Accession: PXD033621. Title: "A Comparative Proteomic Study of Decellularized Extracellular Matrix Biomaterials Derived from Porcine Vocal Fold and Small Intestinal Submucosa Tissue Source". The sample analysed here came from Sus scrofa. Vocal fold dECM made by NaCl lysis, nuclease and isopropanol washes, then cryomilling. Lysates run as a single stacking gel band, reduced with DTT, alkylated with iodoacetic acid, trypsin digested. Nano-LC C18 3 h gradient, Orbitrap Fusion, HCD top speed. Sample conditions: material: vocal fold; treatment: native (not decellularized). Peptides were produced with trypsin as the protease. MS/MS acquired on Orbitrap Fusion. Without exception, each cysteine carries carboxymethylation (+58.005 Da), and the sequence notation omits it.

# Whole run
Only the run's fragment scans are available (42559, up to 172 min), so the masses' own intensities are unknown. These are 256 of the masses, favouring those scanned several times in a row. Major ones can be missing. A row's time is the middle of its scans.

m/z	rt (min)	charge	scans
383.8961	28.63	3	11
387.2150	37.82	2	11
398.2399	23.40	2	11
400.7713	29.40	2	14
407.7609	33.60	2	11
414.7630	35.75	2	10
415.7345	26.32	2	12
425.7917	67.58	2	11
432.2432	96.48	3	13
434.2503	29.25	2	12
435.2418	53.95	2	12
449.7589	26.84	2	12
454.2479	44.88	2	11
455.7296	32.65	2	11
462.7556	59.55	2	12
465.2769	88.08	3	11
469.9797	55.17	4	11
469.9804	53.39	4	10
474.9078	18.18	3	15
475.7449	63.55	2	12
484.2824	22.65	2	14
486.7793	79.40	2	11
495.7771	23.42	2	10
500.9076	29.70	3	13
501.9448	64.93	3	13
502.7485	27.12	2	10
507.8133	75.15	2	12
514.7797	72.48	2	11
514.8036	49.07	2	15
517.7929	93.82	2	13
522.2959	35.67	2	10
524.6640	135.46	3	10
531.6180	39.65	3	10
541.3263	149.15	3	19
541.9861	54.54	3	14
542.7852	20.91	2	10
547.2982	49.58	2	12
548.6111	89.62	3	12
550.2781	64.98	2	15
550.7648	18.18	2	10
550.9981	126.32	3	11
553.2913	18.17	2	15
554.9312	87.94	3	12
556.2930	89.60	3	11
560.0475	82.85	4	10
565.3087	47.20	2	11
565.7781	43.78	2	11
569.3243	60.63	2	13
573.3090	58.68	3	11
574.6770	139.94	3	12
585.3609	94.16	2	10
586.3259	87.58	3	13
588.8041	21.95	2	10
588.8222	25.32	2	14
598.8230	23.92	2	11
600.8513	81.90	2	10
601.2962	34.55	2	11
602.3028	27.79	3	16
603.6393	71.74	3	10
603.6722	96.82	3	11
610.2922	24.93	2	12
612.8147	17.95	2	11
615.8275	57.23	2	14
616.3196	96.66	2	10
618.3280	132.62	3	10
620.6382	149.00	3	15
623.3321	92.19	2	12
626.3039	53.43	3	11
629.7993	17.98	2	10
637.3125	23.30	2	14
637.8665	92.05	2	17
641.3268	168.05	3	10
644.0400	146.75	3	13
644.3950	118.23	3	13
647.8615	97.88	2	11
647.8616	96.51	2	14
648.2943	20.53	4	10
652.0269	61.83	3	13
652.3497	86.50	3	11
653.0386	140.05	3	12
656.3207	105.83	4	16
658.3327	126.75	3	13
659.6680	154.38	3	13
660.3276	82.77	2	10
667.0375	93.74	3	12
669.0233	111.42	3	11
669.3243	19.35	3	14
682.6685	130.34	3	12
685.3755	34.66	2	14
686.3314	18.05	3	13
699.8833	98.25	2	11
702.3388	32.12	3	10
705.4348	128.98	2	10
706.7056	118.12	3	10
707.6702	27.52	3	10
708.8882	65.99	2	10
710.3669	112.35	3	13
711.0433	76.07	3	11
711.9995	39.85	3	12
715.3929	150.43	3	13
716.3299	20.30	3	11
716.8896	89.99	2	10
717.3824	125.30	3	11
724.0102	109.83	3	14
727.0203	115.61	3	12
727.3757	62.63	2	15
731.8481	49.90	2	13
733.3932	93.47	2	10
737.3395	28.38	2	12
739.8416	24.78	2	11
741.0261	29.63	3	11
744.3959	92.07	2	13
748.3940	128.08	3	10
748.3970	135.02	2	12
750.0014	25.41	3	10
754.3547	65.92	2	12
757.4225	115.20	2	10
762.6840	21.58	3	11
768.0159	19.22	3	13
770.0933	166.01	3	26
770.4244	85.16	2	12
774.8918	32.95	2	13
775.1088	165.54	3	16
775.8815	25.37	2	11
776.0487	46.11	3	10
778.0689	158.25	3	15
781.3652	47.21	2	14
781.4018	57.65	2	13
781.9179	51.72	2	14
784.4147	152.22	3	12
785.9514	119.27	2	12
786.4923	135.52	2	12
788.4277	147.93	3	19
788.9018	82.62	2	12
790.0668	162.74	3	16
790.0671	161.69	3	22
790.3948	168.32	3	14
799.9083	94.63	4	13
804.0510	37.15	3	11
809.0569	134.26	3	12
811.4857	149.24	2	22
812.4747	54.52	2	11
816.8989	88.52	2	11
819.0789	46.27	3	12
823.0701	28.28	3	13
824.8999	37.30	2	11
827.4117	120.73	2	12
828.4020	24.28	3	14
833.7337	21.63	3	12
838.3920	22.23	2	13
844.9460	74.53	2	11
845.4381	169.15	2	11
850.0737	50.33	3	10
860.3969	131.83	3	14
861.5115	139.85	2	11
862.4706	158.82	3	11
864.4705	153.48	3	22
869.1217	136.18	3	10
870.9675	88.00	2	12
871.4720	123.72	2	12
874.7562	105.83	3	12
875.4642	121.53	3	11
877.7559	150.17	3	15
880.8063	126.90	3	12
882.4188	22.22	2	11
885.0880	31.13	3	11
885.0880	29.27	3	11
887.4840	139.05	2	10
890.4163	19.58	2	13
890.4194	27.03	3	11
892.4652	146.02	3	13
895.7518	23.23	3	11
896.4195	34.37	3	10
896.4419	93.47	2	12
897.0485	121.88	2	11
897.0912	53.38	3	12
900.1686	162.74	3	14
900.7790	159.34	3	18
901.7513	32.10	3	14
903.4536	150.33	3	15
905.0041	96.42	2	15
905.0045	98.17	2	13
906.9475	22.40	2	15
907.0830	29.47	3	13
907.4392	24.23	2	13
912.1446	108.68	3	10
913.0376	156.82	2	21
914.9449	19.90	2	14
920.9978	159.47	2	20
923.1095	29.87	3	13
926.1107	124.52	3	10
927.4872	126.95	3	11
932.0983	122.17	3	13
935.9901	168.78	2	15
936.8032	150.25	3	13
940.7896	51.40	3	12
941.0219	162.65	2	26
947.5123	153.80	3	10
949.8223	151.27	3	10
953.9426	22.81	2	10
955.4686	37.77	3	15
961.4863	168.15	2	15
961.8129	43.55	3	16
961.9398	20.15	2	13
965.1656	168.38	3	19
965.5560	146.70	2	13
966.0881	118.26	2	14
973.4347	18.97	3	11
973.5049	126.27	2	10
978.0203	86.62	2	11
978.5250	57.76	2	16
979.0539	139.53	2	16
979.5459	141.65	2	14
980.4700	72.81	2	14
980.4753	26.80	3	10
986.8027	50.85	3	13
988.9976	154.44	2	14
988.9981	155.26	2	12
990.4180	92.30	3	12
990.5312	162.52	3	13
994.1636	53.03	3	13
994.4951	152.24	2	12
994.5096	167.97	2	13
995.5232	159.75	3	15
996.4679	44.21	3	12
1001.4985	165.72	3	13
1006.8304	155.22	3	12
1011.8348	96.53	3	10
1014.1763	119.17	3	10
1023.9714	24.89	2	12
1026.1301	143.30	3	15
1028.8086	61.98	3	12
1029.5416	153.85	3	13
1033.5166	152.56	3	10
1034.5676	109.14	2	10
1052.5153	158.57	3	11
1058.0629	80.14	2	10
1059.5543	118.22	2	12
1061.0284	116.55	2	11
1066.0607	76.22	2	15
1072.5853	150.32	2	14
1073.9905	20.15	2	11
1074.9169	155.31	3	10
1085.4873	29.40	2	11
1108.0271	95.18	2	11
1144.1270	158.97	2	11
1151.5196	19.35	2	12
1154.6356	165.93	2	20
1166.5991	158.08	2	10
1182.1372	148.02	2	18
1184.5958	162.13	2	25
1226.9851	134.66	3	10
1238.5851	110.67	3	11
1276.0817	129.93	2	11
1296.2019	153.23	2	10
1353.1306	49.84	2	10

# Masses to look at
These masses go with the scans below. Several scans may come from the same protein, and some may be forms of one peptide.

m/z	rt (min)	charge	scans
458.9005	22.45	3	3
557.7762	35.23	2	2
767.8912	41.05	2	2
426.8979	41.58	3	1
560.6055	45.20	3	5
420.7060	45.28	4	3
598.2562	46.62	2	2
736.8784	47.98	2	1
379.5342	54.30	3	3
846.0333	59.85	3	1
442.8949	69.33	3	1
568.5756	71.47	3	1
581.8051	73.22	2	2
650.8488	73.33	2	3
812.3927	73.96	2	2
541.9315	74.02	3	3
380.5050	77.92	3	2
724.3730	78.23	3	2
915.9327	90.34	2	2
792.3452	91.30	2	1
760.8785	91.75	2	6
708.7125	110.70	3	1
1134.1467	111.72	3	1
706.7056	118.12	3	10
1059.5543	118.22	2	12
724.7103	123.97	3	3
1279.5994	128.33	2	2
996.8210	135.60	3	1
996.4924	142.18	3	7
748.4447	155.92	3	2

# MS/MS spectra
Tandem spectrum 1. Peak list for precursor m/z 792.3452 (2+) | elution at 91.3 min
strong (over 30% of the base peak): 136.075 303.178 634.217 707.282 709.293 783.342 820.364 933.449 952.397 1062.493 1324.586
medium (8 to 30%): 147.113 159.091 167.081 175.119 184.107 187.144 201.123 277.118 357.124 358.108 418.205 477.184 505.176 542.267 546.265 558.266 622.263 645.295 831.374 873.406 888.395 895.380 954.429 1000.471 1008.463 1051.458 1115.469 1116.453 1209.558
Suggested sequence: QMDFELLCQN(+0.98)GAR (confidence 99%)
Protein: Serotransferrin (TF, P09571)
Peak assignments:
- 175.119: y1
- 277.118: int(FE)
- 303.178: y3
- 357.124: b3-H2O
- 358.108: b3-NH3
- 418.205: y4
- 505.176: b4-NH3
- 546.265: y5
- 634.217: b5-NH3
- 707.282: y6
- 783.342: p-H2O^2
- 820.364: y7
- 933.449: y8
- 1062.493: y9
- 1209.558: y10
- 1324.586: y11

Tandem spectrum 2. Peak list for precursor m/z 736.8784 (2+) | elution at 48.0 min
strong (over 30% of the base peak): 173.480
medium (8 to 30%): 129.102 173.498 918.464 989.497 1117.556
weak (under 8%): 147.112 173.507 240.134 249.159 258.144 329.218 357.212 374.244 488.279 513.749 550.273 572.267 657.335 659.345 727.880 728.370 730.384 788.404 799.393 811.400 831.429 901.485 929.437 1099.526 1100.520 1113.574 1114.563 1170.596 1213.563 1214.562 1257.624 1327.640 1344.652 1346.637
Suggested sequence: KSSGPDLNWNNLK (confidence 99%)
Protein: Serotransferrin (TF, P09571)
Peak assignments:
- 129.102: y1-H2O
- 147.112: y1
- 357.212: y3-NH3
- 374.244: y3
- 488.279: y4
- 572.267: b6
- 657.335: y5-NH3
- 727.880: p-H2O^2
- 728.370: p-NH3^2
- 788.404: y6
- 799.393: b8
- 901.485: y7
- 1099.526: b10
- 1113.574: y9
- 1170.596: y10
- 1213.563: b11
- 1214.562: b11 iso1
- 1257.624: y11
- 1327.640: y12-NH3
- 1344.652: y12
Looks chimeric with: GSLVQASTANLDAAR, 2+, precursor 737.39. Ions: b3 258.144, y6 659.345, y7 730.384, y8 831.429, y9 918.464, y10 989.497, y11 1117.556

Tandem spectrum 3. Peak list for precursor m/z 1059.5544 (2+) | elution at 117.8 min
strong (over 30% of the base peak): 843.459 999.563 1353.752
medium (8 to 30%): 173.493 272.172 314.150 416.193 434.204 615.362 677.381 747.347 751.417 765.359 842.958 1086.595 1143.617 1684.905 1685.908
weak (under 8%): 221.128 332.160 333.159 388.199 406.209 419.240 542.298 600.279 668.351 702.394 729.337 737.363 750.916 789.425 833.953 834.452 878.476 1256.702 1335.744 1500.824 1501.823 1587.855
Suggested sequence: TFGGAPSFPLGSPLSSPVFPR (confidence 99%)
Protein: Desmin (DES, P02540)
Peak assignments:
- 221.128: a2
- 272.172: y2
- 314.150: int(PSF-H2O)
- 332.160: int(PSF)
- 333.159: int(FGGA)
- 406.209: a5
- 416.193: b5-H2O
- 419.240: y3
- 434.204: b5
- 542.298: int(PSFPL)
- 600.279: b7-H2O
- 615.362: y5
- 677.381: y13^2
- 702.394: y6
- 737.363: a8
- 747.347: b8-H2O
- 750.916: y14^2
- 751.417: y14^2 iso1
- 765.359: b8
- 789.425: y7
- 833.953: y16-H2O^2
- 834.452: y16-NH3^2
- 842.958: y16^2
- 843.459: y16^2 iso1
- 878.476: y17^2
- 999.563: y9
- 1086.595: y10
- 1143.617: y11
- 1256.702: y12
- 1335.744: y13-H2O
- 1353.752: y13
- 1500.824: y14
- 1501.823: y14 iso1
- 1587.855: y15
- 1684.905: y16
- 1685.908: y16 iso1

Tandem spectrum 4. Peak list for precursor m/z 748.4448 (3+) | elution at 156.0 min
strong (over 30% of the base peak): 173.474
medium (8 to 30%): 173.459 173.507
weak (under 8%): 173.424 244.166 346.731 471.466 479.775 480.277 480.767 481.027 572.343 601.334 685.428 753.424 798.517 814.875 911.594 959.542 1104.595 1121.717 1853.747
Suggested sequence: ENALM(+15.99)ALHILPLLLLTLNPK (confidence 90%)
Protein: NADH-ubiquinone oxidoreductase chain 4 (MT-ND4, O79881)
Peak assignments:
- 244.166: y2
- 572.343: y5
- 601.334: b11-H2O^2
- 685.428: y6
- 798.517: y7
- 911.594: y8
- 1104.595: b10-H2O

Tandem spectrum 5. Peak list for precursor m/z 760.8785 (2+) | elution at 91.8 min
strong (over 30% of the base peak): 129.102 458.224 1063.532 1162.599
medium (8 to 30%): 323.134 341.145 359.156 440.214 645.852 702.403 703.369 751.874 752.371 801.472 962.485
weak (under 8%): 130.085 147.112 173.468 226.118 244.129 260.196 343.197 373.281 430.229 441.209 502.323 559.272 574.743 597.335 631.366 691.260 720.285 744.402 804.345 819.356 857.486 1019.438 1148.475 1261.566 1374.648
Suggested sequence: DDKVTCVAEELLK (confidence 99%)
Protein: Serotransferrin (TF, P09571)
Peak assignments:
- 129.102: y1-H2O
- 130.085: y1-NH3
- 147.112: y1
- 244.129: int(DK)
- 260.196: y2
- 341.145: b3-H2O
- 343.197: int(DKV)
- 359.156: b3
- 373.281: y3
- 430.229: a4
- 440.214: b4-H2O
- 458.224: b4
- 502.323: y4
- 559.272: b5
- 574.743: b10^2
- 631.366: y5
- 645.852: y11^2
- 702.403: y6
- 703.369: y12^2
- 720.285: b6
- 751.874: p-H2O^2
- 752.371: p-NH3^2
- 801.472: y7
- 819.356: b7
- 962.485: y8
- 1019.438: b9
- 1063.532: y9
- 1148.475: b10
- 1162.599: y10
- 1261.566: b11
- 1374.648: b12

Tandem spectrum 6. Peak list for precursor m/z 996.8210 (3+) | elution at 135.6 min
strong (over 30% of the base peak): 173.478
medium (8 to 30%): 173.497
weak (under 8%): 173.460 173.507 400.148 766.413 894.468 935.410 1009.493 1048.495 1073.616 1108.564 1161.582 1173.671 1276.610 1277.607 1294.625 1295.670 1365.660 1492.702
Suggested sequence: VPSSSYGAGELLDFSLADAVN(+0.98)QEFLTTR (confidence 90%)
Protein: Desmin (DES, P02540)
Peak assignments:
- 766.413: y6
- 894.468: y7
- 935.410: b10
- 1009.493: y8
- 1048.495: b11
- 1108.564: y9
- 1161.582: b12
- 1276.610: b13
- 1277.607: y11-NH3
- 1294.625: y11
- 1365.660: y12
- 1492.702: b15-H2O

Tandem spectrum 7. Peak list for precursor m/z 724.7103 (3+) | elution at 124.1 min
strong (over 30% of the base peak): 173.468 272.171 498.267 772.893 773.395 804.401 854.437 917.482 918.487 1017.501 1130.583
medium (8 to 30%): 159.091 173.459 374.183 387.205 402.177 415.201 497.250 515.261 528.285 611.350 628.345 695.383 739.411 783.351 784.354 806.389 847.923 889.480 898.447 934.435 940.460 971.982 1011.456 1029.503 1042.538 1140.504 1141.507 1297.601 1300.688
Suggested sequence: SAGWIIPM(+15.99)GLLYDQLPEPR (confidence 99%)
Protein: Serotransferrin (TF, P09571)
Peak assignments:
- 159.091: imm W
- 272.171: y2
- 374.183: a4
- 402.177: b4
- 415.201: int(IPM(+15.99)G)
- 497.250: b5-H2O
- 498.267: y4
- 515.261: b5
- 528.285: int(PM(+15.99)GLL)
- 611.350: y5
- 628.345: b6
- 739.411: y6
- 772.893: y13^2
- 773.395: y13^2 iso1
- 854.437: y7
- 1017.501: y8
- 1042.538: b10
- 1130.583: y9
- 1300.688: y11
Looks chimeric with: RLDFTGNLIEDIEDGTFSK, 3+, precursor 724.03. Ions: y7 783.351, b7 804.401, b8 917.482, y9 1011.456, y10 1140.504

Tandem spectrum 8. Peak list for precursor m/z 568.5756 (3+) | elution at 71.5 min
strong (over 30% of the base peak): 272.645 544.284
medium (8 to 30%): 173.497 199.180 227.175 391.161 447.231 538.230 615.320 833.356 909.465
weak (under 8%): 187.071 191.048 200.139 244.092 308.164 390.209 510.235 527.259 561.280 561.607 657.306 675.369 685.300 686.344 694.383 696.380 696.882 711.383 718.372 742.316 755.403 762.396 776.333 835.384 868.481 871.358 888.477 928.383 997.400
Suggested sequence: FDQFFGEGCAPGSQR (confidence 99%)
Protein: Serotransferrin (TF, P09571)
Peak assignments:
- 187.071: int(GE)
- 244.092: int(DQ)
- 272.645: y5^2
- 308.164: y6^2
- 390.209: y3
- 391.161: b3
- 447.231: y4
- 510.235: a4
- 527.259: y5-NH3
- 538.230: b4
- 544.284: y5
- 615.320: y6
- 657.306: a5
- 685.300: b5
- 742.316: b6
- 776.333: y7
- 833.356: y8
- 871.358: b7
- 928.383: b8

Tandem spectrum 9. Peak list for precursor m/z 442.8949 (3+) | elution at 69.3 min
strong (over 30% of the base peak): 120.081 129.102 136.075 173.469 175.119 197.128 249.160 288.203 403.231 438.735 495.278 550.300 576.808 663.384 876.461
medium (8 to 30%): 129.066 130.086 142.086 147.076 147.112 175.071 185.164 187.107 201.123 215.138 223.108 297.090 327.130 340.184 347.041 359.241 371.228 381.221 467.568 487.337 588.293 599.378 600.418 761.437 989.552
Suggested sequence: SSYLDCIKAIR (confidence 99%)
Protein: Serotransferrin (TF, P09571)
Peak assignments:
- 136.075: imm Y
- 147.076: a2
- 175.071: b2
- 175.119: y1
- 288.203: y2
- 359.241: y3
- 381.221: y6^2
- 438.735: y7^2
- 487.337: y4
- 495.278: y8^2
- 576.808: y9^2
- 600.418: y5
- 761.437: y6
- 876.461: y7
- 989.552: y8

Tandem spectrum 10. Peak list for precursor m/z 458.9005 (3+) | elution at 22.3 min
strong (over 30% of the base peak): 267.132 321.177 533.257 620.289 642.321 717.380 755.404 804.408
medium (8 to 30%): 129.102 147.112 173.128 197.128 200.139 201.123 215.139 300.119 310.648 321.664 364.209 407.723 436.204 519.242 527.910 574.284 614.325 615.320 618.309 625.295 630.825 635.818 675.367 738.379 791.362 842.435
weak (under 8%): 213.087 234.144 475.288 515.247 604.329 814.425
Suggested sequence: NLREEISPDSSK (confidence 99%)
Protein: Serotransferrin (TF, P09571)
Peak assignments:
- 129.102: y1-H2O
- 147.112: y1
- 200.139: a2
- 213.087: int(PD)
- 234.144: y2
- 267.132: y5^2
- 300.119: int(SPD)
- 310.648: y6^2
- 321.177: y3
- 321.664: b5^2
- 436.204: y4
- 515.247: y5-H2O
- 533.257: y5
- 574.284: y10^2
- 614.325: a5
- 620.289: y6
- 625.295: b5-NH3
- 630.825: y11^2
- 642.321: b5
- 738.379: b6-NH3
- 755.404: b6
- 842.435: b7
Looks chimeric with: LSVVDQEK, 2+, precursor 459.25. Ions: b2 201.123, y4 519.242, y5 618.309, y6 717.380, y7 804.408

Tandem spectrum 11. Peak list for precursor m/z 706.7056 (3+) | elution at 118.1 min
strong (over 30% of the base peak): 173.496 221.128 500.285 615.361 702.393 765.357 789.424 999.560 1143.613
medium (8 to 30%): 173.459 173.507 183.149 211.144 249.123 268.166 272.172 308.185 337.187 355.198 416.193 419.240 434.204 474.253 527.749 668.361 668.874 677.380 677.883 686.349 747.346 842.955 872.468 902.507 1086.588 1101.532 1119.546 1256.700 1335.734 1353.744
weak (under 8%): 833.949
The same neutral mass as scan 3, at another charge and at about the same time. The peaks in common include that scan's y7, y9, y10, y11, y12, y13, y13^2 and y16^2.
Suggested sequence: TFGGAPSFPLGSPLSSPVFPR (confidence 99%)
Protein: Desmin (DES, P02540)
Peak assignments:
- 183.149: int(PL-CO)
- 211.144: int(PL)
- 221.128: a2
- 249.123: b2
- 268.166: int(PLG)
- 272.172: y2
- 308.185: y5^2
- 355.198: int(PLGS)
- 416.193: b5-H2O
- 419.240: y3
- 434.204: b5
- 500.285: y9^2
- 615.361: y5
- 677.380: y13^2
- 677.883: y13^2 iso1
- 702.393: y6
- 747.346: b8-H2O
- 765.357: b8
- 789.424: y7
- 833.949: y16-H2O^2
- 842.955: y16^2
- 902.507: y8
- 999.560: y9
- 1086.588: y10
- 1101.532: b12-H2O
- 1119.546: b12
- 1143.613: y11
- 1256.700: y12
- 1335.734: y13-H2O
- 1353.744: y13

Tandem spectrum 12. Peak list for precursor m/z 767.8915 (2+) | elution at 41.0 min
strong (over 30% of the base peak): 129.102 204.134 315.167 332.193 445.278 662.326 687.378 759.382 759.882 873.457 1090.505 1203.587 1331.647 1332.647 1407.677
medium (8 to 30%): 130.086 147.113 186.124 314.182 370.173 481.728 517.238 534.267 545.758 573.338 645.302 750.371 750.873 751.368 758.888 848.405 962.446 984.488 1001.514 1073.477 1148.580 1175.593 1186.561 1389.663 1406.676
Suggested sequence: KGSNFQWNQLQGK (confidence 99%)
Protein: Serotransferrin (TF, P09571)
Peak assignments:
- 129.102: y1-H2O
- 130.086: y1-NH3
- 147.113: y1
- 186.124: b2
- 204.134: y2
- 314.182: y3-H2O
- 315.167: y3-NH3
- 332.193: y3
- 370.173: b4-NH3
- 445.278: y4
- 481.728: b8^2
- 517.238: b5-NH3
- 534.267: b5
- 545.758: b9^2
- 573.338: y5
- 645.302: b6-NH3
- 662.326: b6
- 687.378: y6
- 758.888: p-H2O^2
- 759.382: p-NH3^2
- 759.882: p-NH3^2 iso1
- 848.405: b7
- 873.457: y7
- 962.446: b8
- 984.488: y8-NH3
- 1001.514: y8
- 1073.477: b9-NH3
- 1090.505: b9
- 1148.580: y9
- 1175.593: a10
- 1186.561: b10-NH3
- 1203.587: b10
- 1331.647: b11
- 1332.647: b11 iso1
- 1389.663: y12-NH3
- 1406.676: y12
- 1407.677: y12 iso1

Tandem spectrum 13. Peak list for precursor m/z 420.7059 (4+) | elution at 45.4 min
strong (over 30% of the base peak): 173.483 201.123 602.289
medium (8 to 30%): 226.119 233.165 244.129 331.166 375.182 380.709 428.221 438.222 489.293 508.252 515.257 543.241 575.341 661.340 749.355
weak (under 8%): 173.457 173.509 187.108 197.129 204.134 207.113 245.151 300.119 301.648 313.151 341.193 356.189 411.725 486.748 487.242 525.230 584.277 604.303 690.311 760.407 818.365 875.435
Suggested sequence: DKSPDFQLFSSSHGK (confidence 99%)
Protein: Serotransferrin (TF, P09571)
Peak assignments:
- 187.108: y2-NH3
- 204.134: y2
- 226.119: b2-H2O
- 244.129: b2
- 300.119: int(SPD)
- 301.648: y6^2
- 313.151: b3-H2O
- 341.193: y3
- 375.182: y7^2
- 486.748: y9-H2O^2
- 487.242: y9-NH3^2
- 515.257: y5
- 525.230: b5-H2O
- 543.241: b5
- 584.277: y6-H2O
- 602.289: y6
- 690.311: b6
- 749.355: y7
- 818.365: b7

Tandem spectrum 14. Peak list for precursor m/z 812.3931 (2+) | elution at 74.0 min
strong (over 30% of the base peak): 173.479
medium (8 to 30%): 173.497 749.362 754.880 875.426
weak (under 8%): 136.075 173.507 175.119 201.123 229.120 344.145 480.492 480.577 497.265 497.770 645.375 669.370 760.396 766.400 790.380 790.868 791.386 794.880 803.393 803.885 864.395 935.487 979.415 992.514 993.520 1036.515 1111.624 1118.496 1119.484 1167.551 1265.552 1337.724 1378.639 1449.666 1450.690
Suggested sequence: DLLFRDDTQCLAR (confidence 99%)
Protein: Serotransferrin (TF, P09571)
Peak assignments:
- 175.119: y1
- 201.123: a2
- 229.120: b2
- 645.375: b5
- 749.362: y6
- 754.880: y12^2
- 760.396: b6
- 803.393: p-H2O^2
- 803.885: p-NH3^2
- 864.395: y7
- 875.426: b7
- 979.415: y8
- 1118.496: y9-NH3
- 1265.552: b10
- 1378.639: b11
- 1449.666: b12

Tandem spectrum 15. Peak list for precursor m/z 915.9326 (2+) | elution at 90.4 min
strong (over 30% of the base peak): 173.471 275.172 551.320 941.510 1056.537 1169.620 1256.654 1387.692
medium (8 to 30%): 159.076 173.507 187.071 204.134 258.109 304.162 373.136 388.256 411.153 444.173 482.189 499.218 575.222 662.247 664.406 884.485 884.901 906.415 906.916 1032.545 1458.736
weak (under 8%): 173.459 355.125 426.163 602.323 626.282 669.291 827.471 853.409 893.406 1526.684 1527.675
Suggested sequence: GEADAMSLDGGYIYIAGK (confidence 65%); GEADAMSLDGGYLYIAGK (confidence 35%)
The I/L forms fit the peaks equally well.
Protein: Serotransferrin (TF, P09571)
Peak assignments, assuming the first:
- 159.076: a2
- 187.071: b2
- 204.134: y2
- 258.109: b3
- 275.172: y3
- 355.125: b4-H2O
- 373.136: b4
- 388.256: y4
- 426.163: b5-H2O
- 444.173: b5
- 551.320: y5
- 662.247: b7
- 664.406: y6
- 827.471: y7
- 884.485: y8
- 941.510: y9
- 1056.537: y10
- 1169.620: y11
- 1256.654: y12
- 1387.692: y13
- 1458.736: y14

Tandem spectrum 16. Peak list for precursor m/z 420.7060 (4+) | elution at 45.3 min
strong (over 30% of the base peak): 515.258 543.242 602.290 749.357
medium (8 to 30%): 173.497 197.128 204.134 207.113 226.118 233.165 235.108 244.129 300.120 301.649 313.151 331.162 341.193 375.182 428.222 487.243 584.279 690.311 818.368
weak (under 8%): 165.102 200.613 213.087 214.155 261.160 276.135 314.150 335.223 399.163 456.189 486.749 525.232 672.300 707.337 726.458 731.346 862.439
The same precursor as scan 13 and at about the same time. The peaks in common include scan 13's b7, y2, y3, y5, y6, y6^2, y7 and y7^2.
Suggested sequence: DKSPDFQLFSSSHGK (confidence 99%)
Protein: Serotransferrin (TF, P09571)
Peak assignments:
- 204.134: y2
- 207.113: int(FS-CO)
- 213.087: int(PD)
- 226.118: b2-H2O
- 233.165: int(LF-CO)
- 235.108: int(FS)
- 244.129: b2
- 261.160: int(LF)
- 276.135: int(FQ)
- 300.120: int(SPD)
- 301.649: y6^2
- 313.151: b3-H2O
- 331.162: b3
- 341.193: y3
- 375.182: y7^2
- 399.163: int(SSSH)
- 486.749: y9-H2O^2
- 487.243: y9-NH3^2
- 515.258: y5
- 525.232: b5-H2O
- 543.242: b5
- 584.279: y6-H2O
- 602.290: y6
- 672.300: b6-H2O
- 690.311: b6
- 731.346: y7-H2O
- 749.357: y7
- 818.368: b7
- 862.439: y8

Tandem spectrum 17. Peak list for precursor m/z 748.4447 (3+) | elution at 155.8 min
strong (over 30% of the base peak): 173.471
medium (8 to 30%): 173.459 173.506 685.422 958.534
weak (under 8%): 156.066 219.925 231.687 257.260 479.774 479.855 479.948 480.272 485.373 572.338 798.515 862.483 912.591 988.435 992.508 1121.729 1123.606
The same precursor as scan 4 and at about the same time. Shared peaks include that scan's y5, y6 and y7.
Suggested sequence: ENALM(+15.99)ALHILPLLLLTLNPK (confidence 60%); none of these (confidence 40%)
Protein: NADH-ubiquinone oxidoreductase chain 4 (MT-ND4, O79881), if the peptide is right
Peak assignments:
- 572.338: y5
- 685.422: y6
- 798.515: y7
- 1121.729: y10

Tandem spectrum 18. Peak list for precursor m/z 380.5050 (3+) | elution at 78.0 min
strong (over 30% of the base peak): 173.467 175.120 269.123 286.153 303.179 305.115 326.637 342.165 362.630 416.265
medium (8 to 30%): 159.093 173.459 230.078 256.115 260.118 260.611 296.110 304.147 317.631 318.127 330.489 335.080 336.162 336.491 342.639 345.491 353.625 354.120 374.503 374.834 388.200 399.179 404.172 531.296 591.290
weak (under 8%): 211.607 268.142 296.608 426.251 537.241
Suggested sequence: DNLLDDLQR with a calcium ion in place of two protons (+37.947 Da); the site is not settled (confidence 90%)
Protein: Desmin (DES, P02540)
Peak assignments:
- 175.120: y1
- 230.078: b2
- 286.153: y2-NH3
- 303.179: y2
- 342.165: y8^3
- 342.639: y5^2
- 374.503: p-H2O^3
- 374.834: p-NH3^3
- 399.179: y6^2
- 416.265: y3
- 531.296: y4

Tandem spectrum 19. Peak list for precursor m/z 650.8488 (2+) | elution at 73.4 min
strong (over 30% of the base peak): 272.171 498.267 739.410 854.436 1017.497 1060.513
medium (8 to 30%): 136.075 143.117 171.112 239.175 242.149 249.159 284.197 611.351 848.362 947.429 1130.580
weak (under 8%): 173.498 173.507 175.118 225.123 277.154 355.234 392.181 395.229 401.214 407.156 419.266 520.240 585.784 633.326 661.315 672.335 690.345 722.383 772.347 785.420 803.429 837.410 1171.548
Against scan 7, the neutral mass is about 871.43 Da lighter. Recurring here: scan 7's y2, y4, y5, y6, y7, y8 and y9. Shifted by that mass: scan 7's b10 to 171.112 (b2 here).
Suggested sequence: GLLYDQLPEPR (confidence 99%)
Protein: Serotransferrin (TF, P09571)
Peak assignments:
- 136.075: imm Y
- 143.117: a2
- 171.112: b2
- 175.118: y1
- 242.149: int(QL)
- 249.159: int(LY-CO)
- 272.171: y2
- 277.154: int(LY)
- 284.197: b3
- 392.181: int(LYD)
- 401.214: y3
- 407.156: int(YDQ)
- 498.267: y4
- 520.240: int(LYDQ)
- 611.351: y5
- 672.335: b6-H2O
- 690.345: b6
- 722.383: y6-NH3
- 739.410: y6
- 785.420: b7-H2O
- 803.429: b7
- 837.410: y7-NH3
- 854.436: y7
- 1017.497: y8
- 1130.580: y9

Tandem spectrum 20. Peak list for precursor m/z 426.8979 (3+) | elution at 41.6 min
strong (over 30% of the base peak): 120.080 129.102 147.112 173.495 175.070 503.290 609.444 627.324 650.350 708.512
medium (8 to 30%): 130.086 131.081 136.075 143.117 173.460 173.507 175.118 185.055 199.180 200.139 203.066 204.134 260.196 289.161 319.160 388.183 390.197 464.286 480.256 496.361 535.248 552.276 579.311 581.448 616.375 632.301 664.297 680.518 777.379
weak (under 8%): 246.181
Suggested sequence: KGSDFQLSQLR (confidence 99%)
Protein: a variant or close relative of Serotransferrin (TF, P09571)
Peak assignments:
- 120.080: imm F
- 175.118: y1
- 388.183: b4
- 503.290: y4
- 535.248: b5
- 616.375: y5

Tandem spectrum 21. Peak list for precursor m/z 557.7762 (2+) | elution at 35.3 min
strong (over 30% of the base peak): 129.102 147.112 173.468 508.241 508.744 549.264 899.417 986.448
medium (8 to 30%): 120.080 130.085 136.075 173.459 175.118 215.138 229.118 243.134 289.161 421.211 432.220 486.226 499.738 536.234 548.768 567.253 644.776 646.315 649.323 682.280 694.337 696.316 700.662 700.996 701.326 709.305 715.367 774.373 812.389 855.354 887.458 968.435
Suggested sequence: KSSYLDCIK (confidence 99%)
Protein: Serotransferrin (TF, P09571)
Peak assignments:
- 129.102: y1-H2O
- 130.085: y1-NH3
- 136.075: imm Y
- 147.112: y1
- 229.118: int(LD)
- 421.211: y3
- 536.234: y4
- 548.768: p-H2O^2
- 549.264: p-NH3^2
- 649.323: y5
- 694.337: b6
- 812.389: y6
- 855.354: b7
- 899.417: y7
- 968.435: b8
- 986.448: y8

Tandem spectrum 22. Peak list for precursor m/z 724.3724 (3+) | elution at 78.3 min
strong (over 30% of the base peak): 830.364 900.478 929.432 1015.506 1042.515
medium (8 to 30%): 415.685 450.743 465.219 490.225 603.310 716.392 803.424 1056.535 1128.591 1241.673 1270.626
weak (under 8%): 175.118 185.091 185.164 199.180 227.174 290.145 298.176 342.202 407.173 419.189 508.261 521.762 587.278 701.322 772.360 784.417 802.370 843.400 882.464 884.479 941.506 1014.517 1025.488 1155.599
Suggested sequence: ARETENEVLLDPSLIAEDR selected as M+1 (confidence 90%)
Protein: Polymeric immunoglobulin receptor (Q9N2H7)
Peak assignments:
- 175.118: y1
- 185.091: int(PS)
- 199.180: int(LL-CO)
- 227.174: int(LL)
- 290.145: y2
- 298.176: int(PSL)
- 342.202: int(EVL)
- 407.173: b7-NH3^2
- 415.685: b7^2
- 419.189: y3
- 450.743: y8^2
- 465.219: b8^2
- 490.225: y4
- 508.261: y9^2
- 521.762: b9^2
- 587.278: b5
- 603.310: y5
- 701.322: b6
- 716.392: y6
- 802.370: a7
- 803.424: y7
- 830.364: b7
- 882.464: y8-H2O
- 900.478: y8
- 929.432: b8
- 1014.517: a9
- 1015.506: y9
- 1025.488: b9-NH3
- 1042.515: b9
- 1128.591: y10
- 1155.599: b10
- 1241.673: y11
- 1270.626: b11

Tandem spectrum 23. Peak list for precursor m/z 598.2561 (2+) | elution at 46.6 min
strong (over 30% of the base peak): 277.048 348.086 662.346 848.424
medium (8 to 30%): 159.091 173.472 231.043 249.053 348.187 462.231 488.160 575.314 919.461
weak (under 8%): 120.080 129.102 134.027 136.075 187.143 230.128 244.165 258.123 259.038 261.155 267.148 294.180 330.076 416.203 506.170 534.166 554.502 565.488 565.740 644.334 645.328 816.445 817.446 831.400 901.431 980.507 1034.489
Suggested sequence: CDAWSINSGGK (confidence 99%)
Protein: Serotransferrin (TF, P09571)
Peak assignments:
- 129.102: y1-H2O
- 134.027: a1
- 159.091: imm W
- 230.128: int(AW-CO)
- 249.053: a2
- 258.123: int(AW)
- 259.038: b2-H2O
- 261.155: y3
- 277.048: b2
- 330.076: b3-H2O
- 348.086: b3
- 348.187: y4
- 416.203: y8-NH3^2
- 462.231: y5
- 506.170: a4
- 534.166: b4
- 575.314: y6
- 644.334: y7-H2O
- 662.346: y7
- 831.400: y8-NH3
- 848.424: y8
- 919.461: y9
- 1034.489: y10

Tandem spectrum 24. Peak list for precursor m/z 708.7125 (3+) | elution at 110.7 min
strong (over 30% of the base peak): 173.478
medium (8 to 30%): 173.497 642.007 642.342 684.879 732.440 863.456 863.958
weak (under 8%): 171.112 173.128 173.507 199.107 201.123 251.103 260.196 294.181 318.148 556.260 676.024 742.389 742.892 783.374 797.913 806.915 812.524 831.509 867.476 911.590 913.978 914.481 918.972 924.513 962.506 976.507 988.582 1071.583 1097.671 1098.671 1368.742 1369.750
Suggested sequence: VTPTIEDPSIFGHIEEVLK (confidence 99%)
Protein: Acyl-CoA synthetase short-chain family member 3, mitochondrial (A0A480TKZ3)
Peak assignments:
- 173.128: a2
- 201.123: b2
- 260.196: y2
- 556.260: int(PTIED)
- 642.007: y17^3
- 642.342: y17^3 iso1
- 684.879: y12^2
- 742.389: y13^2
- 742.892: y13^2 iso1
- 797.913: y14-H2O^2
- 806.915: y14^2
- 863.456: y15^2
- 863.958: y15^2 iso1
- 913.978: y16^2
- 914.481: y16^2 iso1
- 924.513: y8
- 962.506: y17^2
- 1071.583: y9
- 1368.742: y12
- 1369.750: y12 iso1

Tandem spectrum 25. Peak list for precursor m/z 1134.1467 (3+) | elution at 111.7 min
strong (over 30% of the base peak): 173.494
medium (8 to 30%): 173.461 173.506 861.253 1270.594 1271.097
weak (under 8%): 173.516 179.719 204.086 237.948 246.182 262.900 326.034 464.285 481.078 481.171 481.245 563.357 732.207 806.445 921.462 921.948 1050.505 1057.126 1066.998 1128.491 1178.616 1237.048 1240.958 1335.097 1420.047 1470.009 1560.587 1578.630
Suggested sequence: CACSNHEPYFGYAGAFNCLKEDAGDVAFVK (confidence 90%)
Protein: Serotransferrin (TF, P09571)
Peak assignments:
- 246.182: y2
- 464.285: y4
- 563.357: y5
- 732.207: b6
- 806.445: y8
- 861.253: b7
- 921.462: y9
- 1050.505: y10
- 1066.998: y20^2
- 1128.491: p-NH3^3
- 1178.616: y11
- 1270.594: y23^2
- 1271.097: y23^2 iso1
- 1335.097: y24^2

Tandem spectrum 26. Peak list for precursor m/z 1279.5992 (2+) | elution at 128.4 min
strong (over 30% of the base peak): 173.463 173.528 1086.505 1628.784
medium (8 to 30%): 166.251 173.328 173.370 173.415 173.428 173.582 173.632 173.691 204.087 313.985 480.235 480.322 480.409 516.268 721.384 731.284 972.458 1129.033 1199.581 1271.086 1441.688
Suggested sequence: SVDGQEDSIWELLNQAQEHFGR (confidence 90%)
Protein: Serotransferrin (TF, P09571)
Peak assignments:
- 516.268: y4
- 731.284: b7
- 972.458: y8
- 1086.505: y9
- 1129.033: y19^2
- 1199.581: y10
- 1271.086: p-NH3^2

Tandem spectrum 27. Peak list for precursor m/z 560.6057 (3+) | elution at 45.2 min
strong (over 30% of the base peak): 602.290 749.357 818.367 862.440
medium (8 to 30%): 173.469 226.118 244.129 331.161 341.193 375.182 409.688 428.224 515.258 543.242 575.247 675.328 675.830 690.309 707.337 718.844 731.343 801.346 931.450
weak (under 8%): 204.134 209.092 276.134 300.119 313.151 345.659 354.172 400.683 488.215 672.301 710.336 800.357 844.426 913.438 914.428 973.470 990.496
Same neutral mass as scan 16, at another charge and at about the same time. Shared peaks include that scan's b7, y2, y3, y5, y6, y7, y7^2 and y8.
Suggested sequence: DKSPDFQLFSSSHGK (confidence 99%)
Protein: Serotransferrin (TF, P09571)
Peak assignments:
- 204.134: y2
- 226.118: b2-H2O
- 244.129: b2
- 276.134: int(FQ)
- 300.119: int(SPD)
- 313.151: b3-H2O
- 331.161: b3
- 341.193: y3
- 345.659: b6^2
- 375.182: y7^2
- 400.683: b7-H2O^2
- 409.688: b7^2
- 428.224: y4
- 488.215: int(PDFQ)
- 515.258: y5
- 543.242: b5
- 602.290: y6
- 672.301: b6-H2O
- 675.328: y12^2
- 675.830: y12^2 iso1
- 690.309: b6
- 710.336: y13-NH3^2
- 718.844: y13^2
- 731.343: y7-H2O
- 749.357: y7
- 800.357: b7-H2O
- 801.346: b7-NH3
- 818.367: b7
- 844.426: y8-H2O
- 862.440: y8
- 913.438: b8-H2O
- 914.428: b8-NH3
- 931.450: b8
- 973.470: y9-NH3
- 990.496: y9

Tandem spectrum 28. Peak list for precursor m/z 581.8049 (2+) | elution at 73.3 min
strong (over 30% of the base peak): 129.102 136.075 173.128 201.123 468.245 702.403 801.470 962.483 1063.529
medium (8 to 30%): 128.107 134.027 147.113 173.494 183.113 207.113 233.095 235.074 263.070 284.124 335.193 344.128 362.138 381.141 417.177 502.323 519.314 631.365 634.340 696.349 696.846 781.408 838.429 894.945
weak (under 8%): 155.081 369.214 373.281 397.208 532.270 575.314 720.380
Against scan 5, the neutral mass is about 358.15 Da lighter. Shared peaks include scan 5's y1, y3, y4, y5, y6, y7, y8 and y9. Moved by the same mass: that scan's b5 to 201.123 (b2 here), b6 to 362.138 (b3 here).
Suggested sequence: VTCVAEELLK (confidence 99%)
Protein: Serotransferrin (TF, P09571)
Peak assignments:
- 129.102: y1-H2O
- 147.113: y1
- 173.128: a2
- 183.113: b2-H2O
- 201.123: b2
- 235.074: int(TC-CO)
- 263.070: int(TC)
- 344.128: b3-H2O
- 362.138: b3
- 373.281: y3
- 502.323: y4
- 532.270: y9^2
- 631.365: y5
- 702.403: y6
- 801.470: y7
- 962.483: y8
- 1063.529: y9

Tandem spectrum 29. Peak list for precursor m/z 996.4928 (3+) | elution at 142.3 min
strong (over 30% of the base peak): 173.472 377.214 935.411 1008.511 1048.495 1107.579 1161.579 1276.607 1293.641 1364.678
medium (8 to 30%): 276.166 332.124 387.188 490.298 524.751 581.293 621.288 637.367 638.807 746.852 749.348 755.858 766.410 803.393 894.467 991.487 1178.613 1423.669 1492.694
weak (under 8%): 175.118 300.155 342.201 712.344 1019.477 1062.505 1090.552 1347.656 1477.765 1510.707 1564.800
Against scan 6, the neutral mass is about 0.98 Da lighter. The peaks in common include that scan's b10, b11, b12, b13, y6 and y7. Moved by the same mass: scan 6's y8 to 1008.511, y9 to 1107.579, y11 to 1293.641, y12 to 1364.678.
Suggested sequence: VPSSSYGAGELLDFSLADAVNQEFLTTR (confidence 90%); PVSSSYGAGELLDFSLADAVNQEFLTTR (confidence 5%)
These differ by one swap of neighbours.
Protein: Desmin (DES, P02540)
Peak assignments, assuming the first:
- 175.118: y1
- 276.166: y2
- 300.155: int(GEL)
- 342.201: int(LLD)
- 377.214: y3
- 387.188: int(SLAD)
- 490.298: y4
- 581.293: y10-NH3^2
- 621.288: b6
- 637.367: y5
- 638.807: y11-NH3^2
- 749.348: b8
- 766.410: y6
- 894.467: y7
- 935.411: b10
- 991.487: y8-NH3
- 1008.511: y8
- 1048.495: b11
- 1090.552: y9-NH3
- 1107.579: y9
- 1161.579: b12
- 1178.613: y10
- 1276.607: b13
- 1293.641: y11
- 1347.656: y12-NH3
- 1364.678: y12
- 1423.669: b14
- 1477.765: y13
- 1492.694: b15-H2O
- 1510.707: b15
- 1564.800: y14

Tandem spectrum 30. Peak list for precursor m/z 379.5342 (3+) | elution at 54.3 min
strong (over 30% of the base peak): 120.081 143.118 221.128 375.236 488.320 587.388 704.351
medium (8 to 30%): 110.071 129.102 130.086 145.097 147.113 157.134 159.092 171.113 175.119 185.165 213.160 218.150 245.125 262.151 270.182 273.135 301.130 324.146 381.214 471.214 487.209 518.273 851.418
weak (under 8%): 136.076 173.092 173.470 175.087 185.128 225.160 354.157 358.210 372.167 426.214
Suggested sequence: LATFWHYAK (confidence 99%)
Protein: ATP synthase F(0) complex subunit g, mitochondrial (ATP5MG, A0A287A725)
Peak assignments:
- 110.071: imm H
- 120.081: imm F
- 129.102: y1-H2O
- 130.086: y1-NH3
- 136.076: imm Y
- 147.113: y1
- 157.134: a2
- 159.092: imm W
- 185.128: b2
- 218.150: y2
- 372.167: int(HYA)
- 381.214: y3
- 426.214: y6^2
- 471.214: int(FWH)
- 487.209: int(WHY)
- 518.273: y4
- 704.351: y5
- 851.418: y6

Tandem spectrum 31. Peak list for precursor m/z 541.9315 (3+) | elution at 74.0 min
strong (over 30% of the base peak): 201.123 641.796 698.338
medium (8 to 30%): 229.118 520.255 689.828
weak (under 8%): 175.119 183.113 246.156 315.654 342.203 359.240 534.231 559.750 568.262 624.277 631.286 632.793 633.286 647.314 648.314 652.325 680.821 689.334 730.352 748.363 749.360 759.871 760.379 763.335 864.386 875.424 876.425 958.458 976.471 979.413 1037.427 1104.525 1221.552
Same neutral mass as scan 14, in a different charge state and at about the same time. The peaks in common include that scan's b2, b7, y1, y6, y7 and y8.
Suggested sequence: DLLFRDDTQCLAR (confidence 99%)
Protein: Serotransferrin (TF, P09571)
Peak assignments:
- 175.119: y1
- 201.123: a2
- 229.118: b2
- 246.156: y2
- 342.203: b3
- 359.240: y3
- 520.255: y4
- 534.231: int(FRDD)
- 559.750: y9-NH3^2
- 568.262: y9^2
- 624.277: b10-H2O^2
- 631.286: y5-NH3
- 632.793: y10-H2O^2
- 641.796: y10^2
- 648.314: y5
- 680.821: b11-H2O^2
- 689.334: y11-H2O^2
- 698.338: y11^2
- 749.360: y6
- 864.386: y7
- 875.424: b7
- 876.425: b7 iso1
- 958.458: b8-H2O
- 976.471: b8
- 979.413: y8
- 1104.525: b9

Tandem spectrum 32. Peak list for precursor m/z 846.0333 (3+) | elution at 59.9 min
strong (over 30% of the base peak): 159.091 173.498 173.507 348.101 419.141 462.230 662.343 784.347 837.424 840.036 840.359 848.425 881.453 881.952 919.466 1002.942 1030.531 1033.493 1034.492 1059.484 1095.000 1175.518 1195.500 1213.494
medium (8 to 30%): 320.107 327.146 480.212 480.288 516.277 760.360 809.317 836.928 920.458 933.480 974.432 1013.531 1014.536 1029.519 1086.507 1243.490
Compared with scan 23, this peptide measures about 1340.58 Da heavier. Recurring here: scan 23's y5, y7, y8, y9 and y10.
Suggested sequence: WCAIGHEETQKCDAWSINSGGK (confidence 99%)
Protein: Serotransferrin (TF, P09571)
Peak assignments:
- 159.091: imm W
- 320.107: a2
- 348.101: b2
- 419.141: b3
- 462.230: y5
- 662.343: y7
- 809.317: b13^2
- 840.036: p-H2O^3
- 840.359: p-NH3^3
- 848.425: y8
- 919.466: y9
- 974.432: y17^2
- 1002.942: y18^2
- 1034.492: y10
- 1059.484: y19^2
- 1095.000: y20^2
- 1175.518: y21^2
- 1195.500: y11
- 1213.494: b10

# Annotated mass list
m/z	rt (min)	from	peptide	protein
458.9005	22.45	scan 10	NLREEISPDSSK	TF
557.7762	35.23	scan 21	KSSYLDCIK	TF
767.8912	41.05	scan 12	KGSNFQWNQLQGK	TF
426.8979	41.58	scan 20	KGSDFQLSQLR	a variant or close relative of TF
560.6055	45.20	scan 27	DKSPDFQLFSSSHGK	TF
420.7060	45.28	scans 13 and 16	DKSPDFQLFSSSHGK	TF
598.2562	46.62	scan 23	CDAWSINSGGK	TF
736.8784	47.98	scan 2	KSSGPDLNWNNLK	TF
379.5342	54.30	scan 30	LATFWHYAK	ATP5MG
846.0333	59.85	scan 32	WCAIGHEETQKCDAWSINSGGK	TF
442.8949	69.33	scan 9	SSYLDCIKAIR	TF
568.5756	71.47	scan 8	FDQFFGEGCAPGSQR	TF
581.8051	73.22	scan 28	VTCVAEELLK	TF
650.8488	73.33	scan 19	GLLYDQLPEPR	TF
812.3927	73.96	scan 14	DLLFRDDTQCLAR	TF
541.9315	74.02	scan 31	DLLFRDDTQCLAR	TF
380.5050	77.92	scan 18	DNLLDDLQR with a calcium ion in place of two protons (+37.947 Da) (unlocalised)	DES
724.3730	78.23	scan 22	ARETENEVLLDPSLIAEDR selected as M+1	Polymeric immunoglobulin receptor (Q9N2H7)
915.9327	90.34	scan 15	GEADAMSLDGGYIYIAGK (I or L uncertain)	TF
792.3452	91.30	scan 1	QMDFELLCQN(+0.98)GAR	TF
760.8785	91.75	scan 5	DDKVTCVAEELLK	TF
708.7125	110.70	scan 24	VTPTIEDPSIFGHIEEVLK	Acyl-CoA synthetase short-chain family member 3, mitochondrial (A0A480TKZ3)
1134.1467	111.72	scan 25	CACSNHEPYFGYAGAFNCLKEDAGDVAFVK	TF
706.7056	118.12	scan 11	TFGGAPSFPLGSPLSSPVFPR	DES
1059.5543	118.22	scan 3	TFGGAPSFPLGSPLSSPVFPR	DES
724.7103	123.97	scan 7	SAGWIIPM(+15.99)GLLYDQLPEPR	TF
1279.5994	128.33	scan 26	SVDGQEDSIWELLNQAQEHFGR	TF
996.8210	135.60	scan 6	VPSSSYGAGELLDFSLADAVN(+0.98)QEFLTTR	DES
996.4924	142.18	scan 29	VPSSSYGAGELLDFSLADAVNQEFLTTR	DES
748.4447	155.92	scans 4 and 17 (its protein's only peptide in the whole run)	ENALM(+15.99)ALHILPLLLLTLNPK	MT-ND4 (rests on one peptide)

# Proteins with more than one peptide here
- Scans 1, 2, 5, 7, 8, 9, 10, 12, 13, 14, 15, 16, 19, 20, 21, 23, 25, 26, 27, 28, 31 and 32: 19 peptides of Serotransferrin (TF, P09571) or of its close relatives.
- Scans 3, 6, 11, 18 and 29: 3 peptides of Desmin (DES, P02540). These scans cover residues 17-37, 79-106 and 182-190 of its 471 residues.